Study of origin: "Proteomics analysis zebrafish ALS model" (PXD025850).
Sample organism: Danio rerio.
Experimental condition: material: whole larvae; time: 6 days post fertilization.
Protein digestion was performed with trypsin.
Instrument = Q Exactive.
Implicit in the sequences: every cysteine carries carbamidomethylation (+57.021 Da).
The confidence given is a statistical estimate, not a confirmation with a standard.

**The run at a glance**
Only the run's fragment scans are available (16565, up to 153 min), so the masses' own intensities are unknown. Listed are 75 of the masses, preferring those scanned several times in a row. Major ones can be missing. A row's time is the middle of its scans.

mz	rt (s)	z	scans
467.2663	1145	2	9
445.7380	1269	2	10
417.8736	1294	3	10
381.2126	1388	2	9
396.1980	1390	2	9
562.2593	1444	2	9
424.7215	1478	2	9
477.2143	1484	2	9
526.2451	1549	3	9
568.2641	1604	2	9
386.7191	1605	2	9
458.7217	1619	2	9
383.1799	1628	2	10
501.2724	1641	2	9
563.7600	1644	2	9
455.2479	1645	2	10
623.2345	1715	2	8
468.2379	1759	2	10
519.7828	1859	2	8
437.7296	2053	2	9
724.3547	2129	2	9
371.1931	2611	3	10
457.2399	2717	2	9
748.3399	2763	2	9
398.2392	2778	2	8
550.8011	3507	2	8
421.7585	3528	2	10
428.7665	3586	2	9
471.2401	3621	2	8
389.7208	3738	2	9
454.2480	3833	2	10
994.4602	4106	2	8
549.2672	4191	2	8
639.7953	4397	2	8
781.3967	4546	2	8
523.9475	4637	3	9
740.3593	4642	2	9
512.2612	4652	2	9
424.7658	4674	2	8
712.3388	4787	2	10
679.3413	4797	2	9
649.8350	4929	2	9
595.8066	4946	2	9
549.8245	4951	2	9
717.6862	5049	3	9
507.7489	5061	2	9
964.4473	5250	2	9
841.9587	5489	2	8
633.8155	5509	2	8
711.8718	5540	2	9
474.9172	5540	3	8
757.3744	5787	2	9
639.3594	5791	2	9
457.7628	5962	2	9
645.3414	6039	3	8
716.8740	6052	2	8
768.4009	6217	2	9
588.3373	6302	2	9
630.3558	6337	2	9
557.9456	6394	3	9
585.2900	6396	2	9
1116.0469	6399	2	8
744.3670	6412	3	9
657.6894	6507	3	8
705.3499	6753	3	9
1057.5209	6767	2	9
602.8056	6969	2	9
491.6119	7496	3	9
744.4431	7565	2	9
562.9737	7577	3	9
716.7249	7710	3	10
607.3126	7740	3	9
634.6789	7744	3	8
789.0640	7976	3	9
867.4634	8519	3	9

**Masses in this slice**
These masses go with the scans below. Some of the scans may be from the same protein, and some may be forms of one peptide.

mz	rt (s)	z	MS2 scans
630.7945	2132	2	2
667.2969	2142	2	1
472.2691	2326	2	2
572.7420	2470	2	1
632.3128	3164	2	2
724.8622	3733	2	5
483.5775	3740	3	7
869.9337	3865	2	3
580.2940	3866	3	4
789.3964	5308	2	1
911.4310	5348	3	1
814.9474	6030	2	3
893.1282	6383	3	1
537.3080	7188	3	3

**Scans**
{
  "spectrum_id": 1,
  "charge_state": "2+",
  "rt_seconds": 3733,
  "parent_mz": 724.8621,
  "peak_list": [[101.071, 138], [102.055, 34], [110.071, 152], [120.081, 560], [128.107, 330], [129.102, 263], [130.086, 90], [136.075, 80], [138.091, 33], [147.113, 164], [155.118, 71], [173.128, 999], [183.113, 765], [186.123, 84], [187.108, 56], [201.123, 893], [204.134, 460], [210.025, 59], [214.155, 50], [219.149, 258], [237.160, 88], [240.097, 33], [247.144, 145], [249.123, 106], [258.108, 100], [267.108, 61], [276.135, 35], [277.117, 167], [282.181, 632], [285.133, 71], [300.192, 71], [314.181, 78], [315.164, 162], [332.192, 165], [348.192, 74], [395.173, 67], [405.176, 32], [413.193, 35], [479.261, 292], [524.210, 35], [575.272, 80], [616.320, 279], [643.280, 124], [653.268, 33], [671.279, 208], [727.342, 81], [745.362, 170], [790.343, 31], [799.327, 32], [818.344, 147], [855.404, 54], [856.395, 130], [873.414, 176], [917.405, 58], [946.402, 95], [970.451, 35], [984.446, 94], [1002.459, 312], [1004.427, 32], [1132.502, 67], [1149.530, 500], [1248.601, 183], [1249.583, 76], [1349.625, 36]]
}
Assignment: VTVFEQEHFQGK, very strong
Source protein: Crystallin, beta A1, like 1 (cryba1l1, A0A8M1N5I8)
Ion assignments:
y1	147.113
y2	204.134
y3	332.192
y4	479.261
y5	616.320
y6	745.362
y7	873.414
y8	1002.459
y9	1149.530
y9^2	575.272
y10	1248.601
b2	201.123
b3	300.192
b8	970.451
y1-H2O	129.102
y1-NH3	130.086
y2-H2O	186.123
y2-NH3	187.108
y3-H2O	314.181
y3-NH3	315.164
y6-H2O	727.342
y7-H2O	855.404
y7-NH3	856.395
y8-H2O	984.446
y9-NH3	1132.502
b2-H2O	183.113
b3-H2O	282.181
a2	173.128
VF-CO internal	219.149
EQ-H2O internal	240.097
VF internal	247.144
FE-CO internal	249.123
EQ internal	258.108
EH internal	267.108
FQ internal	276.135
FE internal	277.117
HF internal	285.133
TVF internal	348.192
FEQ internal	405.176
HFQ internal	413.193
EQEH internal	524.210
Imm-Q	101.071
Imm-E	102.055
Imm-H	110.071
Imm-F	120.081

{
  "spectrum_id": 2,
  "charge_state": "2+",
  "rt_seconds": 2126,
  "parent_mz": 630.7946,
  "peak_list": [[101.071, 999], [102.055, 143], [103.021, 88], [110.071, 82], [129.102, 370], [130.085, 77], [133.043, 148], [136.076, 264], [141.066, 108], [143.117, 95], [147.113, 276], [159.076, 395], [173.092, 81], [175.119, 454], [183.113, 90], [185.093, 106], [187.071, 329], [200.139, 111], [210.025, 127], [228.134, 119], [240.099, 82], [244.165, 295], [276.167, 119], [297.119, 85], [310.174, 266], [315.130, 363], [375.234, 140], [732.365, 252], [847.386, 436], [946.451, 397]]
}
Assignment: GEQVDNNEVTR, very strong
Source protein: G protein-coupled receptor kinase (grk1b, Q49HN0)
Ion assignments:
y1	175.119
y2	276.167
y3	375.234
y6	732.365
y7	847.386
y8	946.451
b2	187.071
b3	315.130
b3-H2O	297.119
a2	159.076
QV-CO internal	200.139
QV internal	228.134
Imm-Q	101.071
Imm-E	102.055

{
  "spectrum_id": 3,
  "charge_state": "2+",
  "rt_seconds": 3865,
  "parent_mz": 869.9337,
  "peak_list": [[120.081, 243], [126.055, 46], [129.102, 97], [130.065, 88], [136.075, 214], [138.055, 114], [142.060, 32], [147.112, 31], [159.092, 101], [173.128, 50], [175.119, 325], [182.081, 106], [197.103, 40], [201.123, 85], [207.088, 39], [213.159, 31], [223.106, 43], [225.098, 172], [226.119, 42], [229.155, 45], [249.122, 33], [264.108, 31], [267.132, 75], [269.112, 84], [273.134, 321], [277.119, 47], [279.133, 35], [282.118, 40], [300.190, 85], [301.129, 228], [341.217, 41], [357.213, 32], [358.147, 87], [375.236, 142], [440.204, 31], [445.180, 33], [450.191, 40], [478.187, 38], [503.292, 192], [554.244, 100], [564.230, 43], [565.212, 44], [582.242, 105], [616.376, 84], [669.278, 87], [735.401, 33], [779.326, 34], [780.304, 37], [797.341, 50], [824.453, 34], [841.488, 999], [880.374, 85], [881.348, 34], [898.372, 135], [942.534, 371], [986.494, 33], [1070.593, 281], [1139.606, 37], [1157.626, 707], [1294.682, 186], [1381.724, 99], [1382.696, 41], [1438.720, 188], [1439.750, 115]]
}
Assignment: NWGSHSQTPQIQSIR, very strong
Source protein: Crystallin, beta A1, like 1 (cryba1l1, A0A8M1N5I8)
Ion assignments:
y1	175.119
y3	375.236
y4	503.292
y5	616.376
y7	841.488
y8	942.534
y9	1070.593
y10	1157.626
y11	1294.682
y12	1381.724
b2	301.129
b3	358.147
b4	445.180
b5	582.242
b6	669.278
b8	898.372
y7-NH3	824.453
y10-H2O	1139.606
b5-H2O	564.230
b5-NH3	565.212
b7-H2O	779.326
b7-NH3	780.304
b8-H2O	880.374
b8-NH3	881.348
a2	273.134
a5	554.244
SI-CO internal	173.128
SH-CO internal	197.103
SI internal	201.123
SH-H2O internal	207.088
SH internal	225.098
PQ internal	226.119
GSH-H2O internal	264.108
GSH internal	282.118
Imm-W	159.092

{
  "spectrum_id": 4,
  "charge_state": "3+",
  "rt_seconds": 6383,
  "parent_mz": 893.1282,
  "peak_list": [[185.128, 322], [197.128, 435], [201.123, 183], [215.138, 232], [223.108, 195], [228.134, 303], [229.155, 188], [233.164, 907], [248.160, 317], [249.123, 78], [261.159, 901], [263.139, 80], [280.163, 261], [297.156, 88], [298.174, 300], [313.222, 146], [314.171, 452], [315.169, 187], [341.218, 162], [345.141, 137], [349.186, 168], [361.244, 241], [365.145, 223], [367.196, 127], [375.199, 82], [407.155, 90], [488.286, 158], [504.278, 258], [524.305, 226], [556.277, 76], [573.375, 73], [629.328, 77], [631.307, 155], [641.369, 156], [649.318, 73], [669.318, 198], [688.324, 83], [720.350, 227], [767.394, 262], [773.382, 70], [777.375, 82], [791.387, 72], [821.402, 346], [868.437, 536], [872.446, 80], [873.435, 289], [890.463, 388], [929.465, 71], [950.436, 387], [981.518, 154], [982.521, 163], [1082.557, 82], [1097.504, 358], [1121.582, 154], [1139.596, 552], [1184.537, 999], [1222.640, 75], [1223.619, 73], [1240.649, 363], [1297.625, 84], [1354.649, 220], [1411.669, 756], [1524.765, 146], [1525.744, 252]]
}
Assignment: LAELNSYVPVTSYTGTLTNEYLTK, very strong
Source protein: E1 ubiquitin-activating enzyme (uba1, A0A8M2B975)
Ion assignments:
y2	248.160
y3	361.244
y4	524.305
y6	767.394
y7	868.437
y8	981.518
y9	1082.557
y10	1139.596
y11	1240.649
b2	185.128
b3	314.171
b7	791.387
b8	890.463
y6-H2O^2	375.199
y10-H2O	1121.582
y11-H2O	1222.640
y11-NH3	1223.619
b7-H2O	773.382
b8-H2O	872.446
b8-NH3	873.435
PVT-H2O internal	280.163
PVT internal	298.174
TNE internal	345.141
NSY internal	365.145
NEY internal	407.155
PVTSYT internal	649.318
y8 isotope	982.521
Probable co-eluting peptide: LFIGGLSFETTDESLR (2+), giving b2 261.159, b5 488.286, y4 504.278, y6 720.350, y7 821.402, y8 950.436, y9 1097.504, y10 1184.537, y11 1297.625, y12 1354.649, y13 1411.669

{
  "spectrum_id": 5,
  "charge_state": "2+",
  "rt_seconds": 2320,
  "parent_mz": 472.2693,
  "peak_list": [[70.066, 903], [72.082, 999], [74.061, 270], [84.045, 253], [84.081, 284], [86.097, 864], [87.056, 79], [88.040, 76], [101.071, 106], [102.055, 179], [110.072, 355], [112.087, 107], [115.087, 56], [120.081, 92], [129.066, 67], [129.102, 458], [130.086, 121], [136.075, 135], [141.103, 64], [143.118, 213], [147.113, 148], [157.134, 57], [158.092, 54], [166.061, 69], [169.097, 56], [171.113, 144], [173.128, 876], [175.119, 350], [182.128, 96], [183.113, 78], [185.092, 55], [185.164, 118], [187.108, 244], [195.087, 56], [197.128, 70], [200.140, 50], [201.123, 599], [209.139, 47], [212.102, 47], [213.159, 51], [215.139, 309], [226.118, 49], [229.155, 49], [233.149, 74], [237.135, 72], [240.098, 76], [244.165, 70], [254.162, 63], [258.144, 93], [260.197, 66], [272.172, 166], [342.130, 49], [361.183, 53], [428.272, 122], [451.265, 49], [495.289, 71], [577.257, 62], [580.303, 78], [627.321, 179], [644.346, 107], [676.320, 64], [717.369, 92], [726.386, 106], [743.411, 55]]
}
Assignment: SLVTDRPR, very strong
Source protein: E1 ubiquitin-activating enzyme (uba1, A0A8M2B975)
Ion assignments:
y1	175.119
y2	272.172
y3	428.272
y5	644.346
y6	743.411
b2	201.123
y1-NH3	158.092
y2-H2O	254.162
y5-NH3	627.321
y6-NH3	726.386
b2-H2O	183.113
a2	173.128
LV-CO internal	185.164
LV internal	213.159
Imm-P	70.066
Imm-V	72.082
Imm-T	74.061
Imm-L/I	86.097
Imm-D	88.040
Imm-R-NH3	112.087

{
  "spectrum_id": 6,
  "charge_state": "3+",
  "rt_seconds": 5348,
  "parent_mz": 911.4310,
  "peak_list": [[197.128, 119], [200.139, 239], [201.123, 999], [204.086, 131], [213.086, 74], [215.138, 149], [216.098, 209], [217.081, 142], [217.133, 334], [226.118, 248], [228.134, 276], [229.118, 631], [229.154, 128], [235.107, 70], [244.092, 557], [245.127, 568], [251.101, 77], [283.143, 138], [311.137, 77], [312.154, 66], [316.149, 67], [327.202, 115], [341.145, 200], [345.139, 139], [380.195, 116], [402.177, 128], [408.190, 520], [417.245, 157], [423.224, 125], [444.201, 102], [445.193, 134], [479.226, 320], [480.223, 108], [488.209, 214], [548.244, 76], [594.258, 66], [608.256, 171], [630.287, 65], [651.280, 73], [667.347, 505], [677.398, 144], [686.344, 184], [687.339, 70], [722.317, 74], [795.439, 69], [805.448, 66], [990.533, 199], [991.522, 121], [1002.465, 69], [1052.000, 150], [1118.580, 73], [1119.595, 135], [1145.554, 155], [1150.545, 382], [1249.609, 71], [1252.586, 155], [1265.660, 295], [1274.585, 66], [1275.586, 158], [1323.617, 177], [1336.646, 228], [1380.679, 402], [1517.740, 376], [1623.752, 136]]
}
Assignment: VESGAWVGYEHHDFQGQQFILER, very strong
Source protein: Crystallin, beta A1, like 1 (cryba1l1, A0A8M1N5I8)
Ion assignments:
y3	417.245
y5	677.398
y6	805.448
y8	990.533
y9	1118.580
y10	1265.660
y11	1380.679
y12	1517.740
y16^2	1002.465
y17^2	1052.000
y21^2	1252.586
b2	229.118
b3	316.149
b5	444.201
b6	630.287
a2	201.123
SGA internal	216.098
ESGA internal	345.139
SGAW internal	402.177

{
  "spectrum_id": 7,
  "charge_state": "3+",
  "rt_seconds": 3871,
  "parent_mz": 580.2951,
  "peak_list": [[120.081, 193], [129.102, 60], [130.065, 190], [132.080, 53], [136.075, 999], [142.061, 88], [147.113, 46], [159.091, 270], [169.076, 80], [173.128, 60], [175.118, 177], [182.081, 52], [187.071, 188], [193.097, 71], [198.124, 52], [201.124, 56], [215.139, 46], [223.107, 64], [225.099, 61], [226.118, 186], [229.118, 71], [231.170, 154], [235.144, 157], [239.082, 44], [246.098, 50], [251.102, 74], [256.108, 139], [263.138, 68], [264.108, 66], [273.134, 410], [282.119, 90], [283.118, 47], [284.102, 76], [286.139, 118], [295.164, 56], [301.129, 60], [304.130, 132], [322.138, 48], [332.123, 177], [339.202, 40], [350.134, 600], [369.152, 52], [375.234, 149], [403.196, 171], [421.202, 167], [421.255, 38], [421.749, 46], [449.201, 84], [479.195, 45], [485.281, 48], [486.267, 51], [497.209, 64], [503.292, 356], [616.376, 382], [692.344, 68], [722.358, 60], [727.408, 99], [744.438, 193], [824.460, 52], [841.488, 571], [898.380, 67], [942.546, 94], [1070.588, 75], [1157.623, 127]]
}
The same neutral mass as scan 3, at another charge and at about the same time. The peaks in common include scan 3's b8, y1, y3, y4, y5, y7, y9 and y10.
Assignment: NWGSHSQTPQIQSIR, strong
Source protein: Crystallin, beta A1, like 1 (cryba1l1, A0A8M1N5I8)
Ion assignments:
y1	175.118
y3	375.234
y4	503.292
y5	616.376
y6	744.438
y7	841.488
y9	1070.588
y10	1157.623
b2	301.129
b8	898.380
y4-H2O	485.281
y4-NH3	486.267
y6-NH3	727.408
y7-NH3	824.460
b2-H2O	283.118
b2-NH3	284.102
a2	273.134
GSH-H2O internal	264.108
GSH internal	282.119
PQI internal	339.202
GSHS internal	369.152
Imm-W	159.091

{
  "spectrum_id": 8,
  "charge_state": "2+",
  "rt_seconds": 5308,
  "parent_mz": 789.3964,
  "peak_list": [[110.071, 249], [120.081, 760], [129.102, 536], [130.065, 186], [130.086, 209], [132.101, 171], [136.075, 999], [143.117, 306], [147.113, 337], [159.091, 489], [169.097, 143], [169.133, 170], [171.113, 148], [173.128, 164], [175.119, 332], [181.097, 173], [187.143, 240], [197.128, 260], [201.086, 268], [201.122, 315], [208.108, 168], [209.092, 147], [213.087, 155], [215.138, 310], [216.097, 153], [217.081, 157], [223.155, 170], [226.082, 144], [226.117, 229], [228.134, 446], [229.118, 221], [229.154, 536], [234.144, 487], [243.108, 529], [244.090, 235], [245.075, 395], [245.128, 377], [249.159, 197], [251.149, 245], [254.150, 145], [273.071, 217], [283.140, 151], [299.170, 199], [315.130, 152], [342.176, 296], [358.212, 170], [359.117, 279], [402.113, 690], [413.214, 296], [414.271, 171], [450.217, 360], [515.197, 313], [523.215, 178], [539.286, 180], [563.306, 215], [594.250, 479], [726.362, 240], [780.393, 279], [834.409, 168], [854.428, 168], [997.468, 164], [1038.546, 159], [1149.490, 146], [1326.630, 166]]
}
Assignment: QPAENALQYLTDSK, very strong
Source protein: E1 ubiquitin-activating enzyme (uba1, A0A8M2B975)
Ion assignments:
y1	147.113
y2	234.144
y4	450.217
y5	563.306
y6	726.362
y7	854.428
y9	1038.546
b2	226.117
y1-H2O	129.102
y1-NH3	130.086
b2-H2O	208.108
b2-NH3	209.092
b5-NH3	523.215
b6-NH3	594.250
b8-H2O	834.409
b9-H2O	997.468
b12-H2O	1326.630
prec-H2O^2	780.393
NAL internal	299.170
AEN internal	315.130
Imm-Y	136.075

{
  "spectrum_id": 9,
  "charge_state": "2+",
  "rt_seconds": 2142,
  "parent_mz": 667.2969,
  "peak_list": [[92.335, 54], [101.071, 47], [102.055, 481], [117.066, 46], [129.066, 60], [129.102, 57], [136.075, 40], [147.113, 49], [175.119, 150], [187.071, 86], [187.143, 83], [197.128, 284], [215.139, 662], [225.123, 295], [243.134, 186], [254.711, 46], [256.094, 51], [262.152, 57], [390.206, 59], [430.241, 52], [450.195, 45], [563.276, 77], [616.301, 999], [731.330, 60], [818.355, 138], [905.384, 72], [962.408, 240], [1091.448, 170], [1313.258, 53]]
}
Assignment: ELEGSSDPEQSR, very strong
Source protein: Desmoplakin-A (dspa, A0A8M2BID5)
Ion assignments:
y1	175.119
y2	262.152
y3	390.206
y5	616.301
y6	731.330
y7	818.355
y8	905.384
y9	962.408
y10	1091.448
b2	243.134
b2-H2O	225.123
a1	102.055
a2	215.139
EG internal	187.071
Imm-Q	101.071

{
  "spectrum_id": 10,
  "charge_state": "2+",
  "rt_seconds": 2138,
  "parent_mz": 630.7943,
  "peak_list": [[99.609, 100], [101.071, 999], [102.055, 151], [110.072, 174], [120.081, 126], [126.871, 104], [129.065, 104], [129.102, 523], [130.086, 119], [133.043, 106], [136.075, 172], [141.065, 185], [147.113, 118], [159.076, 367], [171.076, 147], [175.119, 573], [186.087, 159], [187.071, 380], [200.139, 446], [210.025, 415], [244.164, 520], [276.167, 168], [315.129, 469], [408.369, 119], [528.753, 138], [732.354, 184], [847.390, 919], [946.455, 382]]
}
The same precursor as scan 2 and at about the same time. Recurring here: that scan's b2, b3, y1, y2, y6, y7 and y8.
Assignment: GEQVDNNEVTR, very strong
Source protein: G protein-coupled receptor kinase (grk1b, Q49HN0)
Ion assignments:
y1	175.119
y2	276.167
y6	732.354
y7	847.390
y8	946.455
b2	187.071
b3	315.129
y9-H2O^2	528.753
a2	159.076
Imm-Q	101.071
Imm-E	102.055

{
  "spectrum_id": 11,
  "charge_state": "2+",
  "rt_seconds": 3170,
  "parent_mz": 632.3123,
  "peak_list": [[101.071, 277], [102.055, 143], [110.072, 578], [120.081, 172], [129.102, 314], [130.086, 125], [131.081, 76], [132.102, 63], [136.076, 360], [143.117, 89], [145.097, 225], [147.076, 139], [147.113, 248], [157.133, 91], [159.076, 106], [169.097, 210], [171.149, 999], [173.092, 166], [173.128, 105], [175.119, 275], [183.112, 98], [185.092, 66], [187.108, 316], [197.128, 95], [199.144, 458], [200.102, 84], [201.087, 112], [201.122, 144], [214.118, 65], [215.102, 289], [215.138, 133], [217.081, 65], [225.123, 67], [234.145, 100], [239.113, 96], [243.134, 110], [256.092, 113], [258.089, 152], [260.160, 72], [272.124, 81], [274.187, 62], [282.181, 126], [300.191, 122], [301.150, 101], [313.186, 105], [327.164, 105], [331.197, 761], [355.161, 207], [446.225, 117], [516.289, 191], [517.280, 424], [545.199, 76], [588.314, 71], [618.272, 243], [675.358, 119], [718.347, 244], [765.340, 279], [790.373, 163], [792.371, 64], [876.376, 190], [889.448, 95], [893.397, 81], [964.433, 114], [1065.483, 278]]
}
Assignment: VVTAQFGDDPSK, very strong
Source protein: Uncharacterized protein LOC619255 precursor (cndp1, A0A8M1P6T9)
Ion assignments:
y1	147.113
y2	234.145
y3	331.197
y4	446.225
y6	618.272
y7	765.340
y8	893.397
y9	964.433
y10	1065.483
b2	199.144
b3	300.191
y1-H2O	129.102
y1-NH3	130.086
y3-H2O	313.186
y8-NH3	876.376
b3-H2O	282.181
a2	171.149
TAQ internal	301.150
Imm-Q	101.071
Imm-F	120.081

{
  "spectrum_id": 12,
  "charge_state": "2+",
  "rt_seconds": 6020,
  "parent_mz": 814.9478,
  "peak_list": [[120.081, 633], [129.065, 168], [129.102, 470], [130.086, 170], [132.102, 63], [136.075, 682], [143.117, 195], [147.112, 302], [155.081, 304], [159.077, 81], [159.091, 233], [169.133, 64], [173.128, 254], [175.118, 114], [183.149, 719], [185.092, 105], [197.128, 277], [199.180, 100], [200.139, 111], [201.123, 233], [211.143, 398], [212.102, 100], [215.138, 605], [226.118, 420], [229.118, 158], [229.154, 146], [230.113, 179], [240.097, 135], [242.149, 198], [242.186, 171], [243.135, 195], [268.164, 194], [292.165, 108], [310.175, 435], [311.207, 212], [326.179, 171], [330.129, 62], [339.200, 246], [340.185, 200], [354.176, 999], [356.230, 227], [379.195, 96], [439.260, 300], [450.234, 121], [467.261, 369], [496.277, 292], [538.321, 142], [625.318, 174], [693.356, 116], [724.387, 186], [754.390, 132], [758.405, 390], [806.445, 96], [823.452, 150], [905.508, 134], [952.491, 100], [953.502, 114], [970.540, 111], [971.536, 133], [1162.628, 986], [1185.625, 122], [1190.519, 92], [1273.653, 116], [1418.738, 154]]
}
Assignment: LPGAQPLEVVESVYK, very strong
Source protein: E1 ubiquitin-activating enzyme (uba1, A0A8M2B975)
Ion assignments:
y1	147.112
y2	310.175
y4	496.277
y5	625.318
y6	724.387
y7	823.452
y8	952.491
y10	1162.628
y13	1418.738
y14^2	758.405
b2	211.143
b3	268.164
b4	339.200
b5	467.261
b8	806.445
b9	905.508
y1-H2O	129.102
y1-NH3	130.086
y2-H2O	292.165
y11-NH3	1273.653
b5-NH3	450.234
a2	183.149
a4	311.207
GA internal	129.065
PG internal	155.081
EV-CO internal	201.123
LE-CO internal	215.138
QP internal	226.118
EV internal	229.118
LE internal	243.135
PLE internal	340.185
PGAQ internal	354.176
PLEVV internal	538.321
Imm-Y	136.075
y8 isotope	953.502

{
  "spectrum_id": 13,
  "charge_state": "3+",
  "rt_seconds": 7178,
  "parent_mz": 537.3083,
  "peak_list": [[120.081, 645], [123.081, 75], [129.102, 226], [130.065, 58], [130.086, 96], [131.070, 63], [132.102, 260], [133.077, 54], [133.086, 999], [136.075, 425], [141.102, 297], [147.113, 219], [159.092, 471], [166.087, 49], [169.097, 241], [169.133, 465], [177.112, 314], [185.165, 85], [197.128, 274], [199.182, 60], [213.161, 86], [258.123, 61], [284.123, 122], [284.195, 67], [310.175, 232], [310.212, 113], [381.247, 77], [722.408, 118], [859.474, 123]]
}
Assignment: APVLAWIHALEVYK, strong
Source protein: Uncharacterized protein LOC619255 precursor (cndp1, A0A8M1P6T9)
Ion assignments:
y1	147.113
y2	310.175
y6	722.408
y7	859.474
b2	169.097
b4	381.247
y1-H2O	129.102
y1-NH3	130.086
a2	141.102
VLA internal	284.195
PVL internal	310.212
Imm-Y	136.075
Imm-W	159.092

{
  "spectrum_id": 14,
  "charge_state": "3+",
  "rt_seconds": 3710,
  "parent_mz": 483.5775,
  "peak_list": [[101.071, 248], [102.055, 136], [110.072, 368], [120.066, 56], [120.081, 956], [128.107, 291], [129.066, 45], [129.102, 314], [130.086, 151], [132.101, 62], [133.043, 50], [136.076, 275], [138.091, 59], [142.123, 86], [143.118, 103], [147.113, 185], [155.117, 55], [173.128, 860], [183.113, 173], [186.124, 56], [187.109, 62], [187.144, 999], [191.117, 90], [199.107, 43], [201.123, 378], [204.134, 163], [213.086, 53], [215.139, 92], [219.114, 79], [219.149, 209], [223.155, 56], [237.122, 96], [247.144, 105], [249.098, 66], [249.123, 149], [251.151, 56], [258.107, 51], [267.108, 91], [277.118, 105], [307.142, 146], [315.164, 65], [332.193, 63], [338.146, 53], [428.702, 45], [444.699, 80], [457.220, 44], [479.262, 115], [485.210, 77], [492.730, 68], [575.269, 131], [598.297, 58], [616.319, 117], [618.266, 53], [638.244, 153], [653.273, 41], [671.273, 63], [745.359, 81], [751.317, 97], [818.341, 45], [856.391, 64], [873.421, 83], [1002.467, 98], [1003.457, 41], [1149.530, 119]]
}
Same neutral mass as scan 1, at another charge and at about the same time. Recurring here: that scan's y3, y4, y5, y6, y7, y8, y9 and y9^2.
Assignment: VTVFEQEHFQGK, very strong
Source protein: Crystallin, beta A1, like 1 (cryba1l1, A0A8M1N5I8)
Ion assignments:
y1	147.113
y2	204.134
y3	332.193
y4	479.262
y5	616.319
y6	745.359
y7	873.421
y8	1002.467
y9	1149.530
y9^2	575.269
b2	201.123
y1-H2O	129.102
y1-NH3	130.086
y2-H2O	186.124
y2-NH3	187.109
y3-NH3	315.164
y7-NH3	856.391
y7-NH3^2	428.702
y8-H2O^2	492.730
b2-H2O	183.113
a2	173.128
VF-CO internal	219.149
VF internal	247.144
EH-H2O internal	249.098
FE-CO internal	249.123
EQ internal	258.107
EH internal	267.108
FE internal	277.118
Imm-Q	101.071
Imm-E	102.055
Imm-H	110.072
Imm-F	120.081

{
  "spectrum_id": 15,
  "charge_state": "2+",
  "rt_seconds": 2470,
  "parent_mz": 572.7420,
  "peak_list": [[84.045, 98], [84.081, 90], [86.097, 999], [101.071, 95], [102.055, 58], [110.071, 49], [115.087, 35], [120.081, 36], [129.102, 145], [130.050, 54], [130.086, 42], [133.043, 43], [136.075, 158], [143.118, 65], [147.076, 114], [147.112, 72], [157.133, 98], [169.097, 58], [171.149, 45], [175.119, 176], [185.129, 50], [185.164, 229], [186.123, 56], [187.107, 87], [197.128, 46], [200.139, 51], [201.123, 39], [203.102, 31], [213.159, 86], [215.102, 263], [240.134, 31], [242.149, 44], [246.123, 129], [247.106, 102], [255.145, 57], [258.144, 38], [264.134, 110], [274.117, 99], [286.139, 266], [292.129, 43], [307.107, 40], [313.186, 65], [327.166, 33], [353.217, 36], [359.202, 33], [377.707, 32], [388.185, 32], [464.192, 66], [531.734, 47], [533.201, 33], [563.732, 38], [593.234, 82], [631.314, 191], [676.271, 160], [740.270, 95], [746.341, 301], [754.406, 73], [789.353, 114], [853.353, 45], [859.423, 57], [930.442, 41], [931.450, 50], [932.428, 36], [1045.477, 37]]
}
Assignment: QYIM(+15.99)ECER, very strong
Source protein: Crystallin, beta A1, like 1 (cryba1l1, A0A8M1N5I8)
Ion assignments:
y1	175.119
y3	464.192
y4	593.234
y5	740.270
y6	853.353
b2	292.129
y5-CH4SO	676.271
y6-CH4SO	789.353
b2-H2O	274.117
b3-NH3	388.185
a1	101.071
a2	264.134
prec-H2O^2	563.732
Imm-E-H2O	84.045
Imm-L/I	86.097
Imm-E	102.055
Imm-C(cam)	133.043
Imm-Y	136.075
Probable co-eluting peptide: VDAIDGGGTSPR (2+), giving b2 215.102, b3 286.139, y3 359.202, y7 631.314, y8 746.341, y9 859.423

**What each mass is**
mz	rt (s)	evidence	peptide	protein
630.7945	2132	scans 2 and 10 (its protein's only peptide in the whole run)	GEQVDNNEVTR	grk1b (rests on one peptide)
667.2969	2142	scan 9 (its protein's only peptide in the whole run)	ELEGSSDPEQSR	dspa (rests on one peptide)
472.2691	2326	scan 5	SLVTDRPR	uba1
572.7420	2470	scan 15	QYIM(+15.99)ECER	cryba1l1
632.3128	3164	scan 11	VVTAQFGDDPSK	cndp1
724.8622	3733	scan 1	VTVFEQEHFQGK	cryba1l1
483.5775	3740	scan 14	VTVFEQEHFQGK	cryba1l1
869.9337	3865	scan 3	NWGSHSQTPQIQSIR	cryba1l1
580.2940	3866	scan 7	NWGSHSQTPQIQSIR	cryba1l1
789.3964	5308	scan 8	QPAENALQYLTDSK	uba1
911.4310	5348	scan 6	VESGAWVGYEHHDFQGQQFILER	cryba1l1
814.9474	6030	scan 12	LPGAQPLEVVESVYK	uba1
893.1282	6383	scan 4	LAELNSYVPVTSYTGTLTNEYLTK	uba1
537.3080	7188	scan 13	APVLAWIHALEVYK	cndp1

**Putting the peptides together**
- Scans 1, 3, 6, 7, 14 and 15: 4 peptides of Crystallin, beta A1, like 1 (cryba1l1, A0A8M1N5I8). These scans cover residues 26-37, 61-83, 173-180 and 190-204 of its 208 residues.
- Scans 4, 5, 8 and 12: 4 peptides of E1 ubiquitin-activating enzyme (uba1, A0A8M2B975). These scans cover residues 135-158, 658-671 and 679-701 of its 1058 residues.
- Scans 11 and 13: 2 peptides of Uncharacterized protein LOC619255 precursor (cndp1, A0A8M1P6T9). These scans cover residues 96-107 and 151-164 of its 491 residues.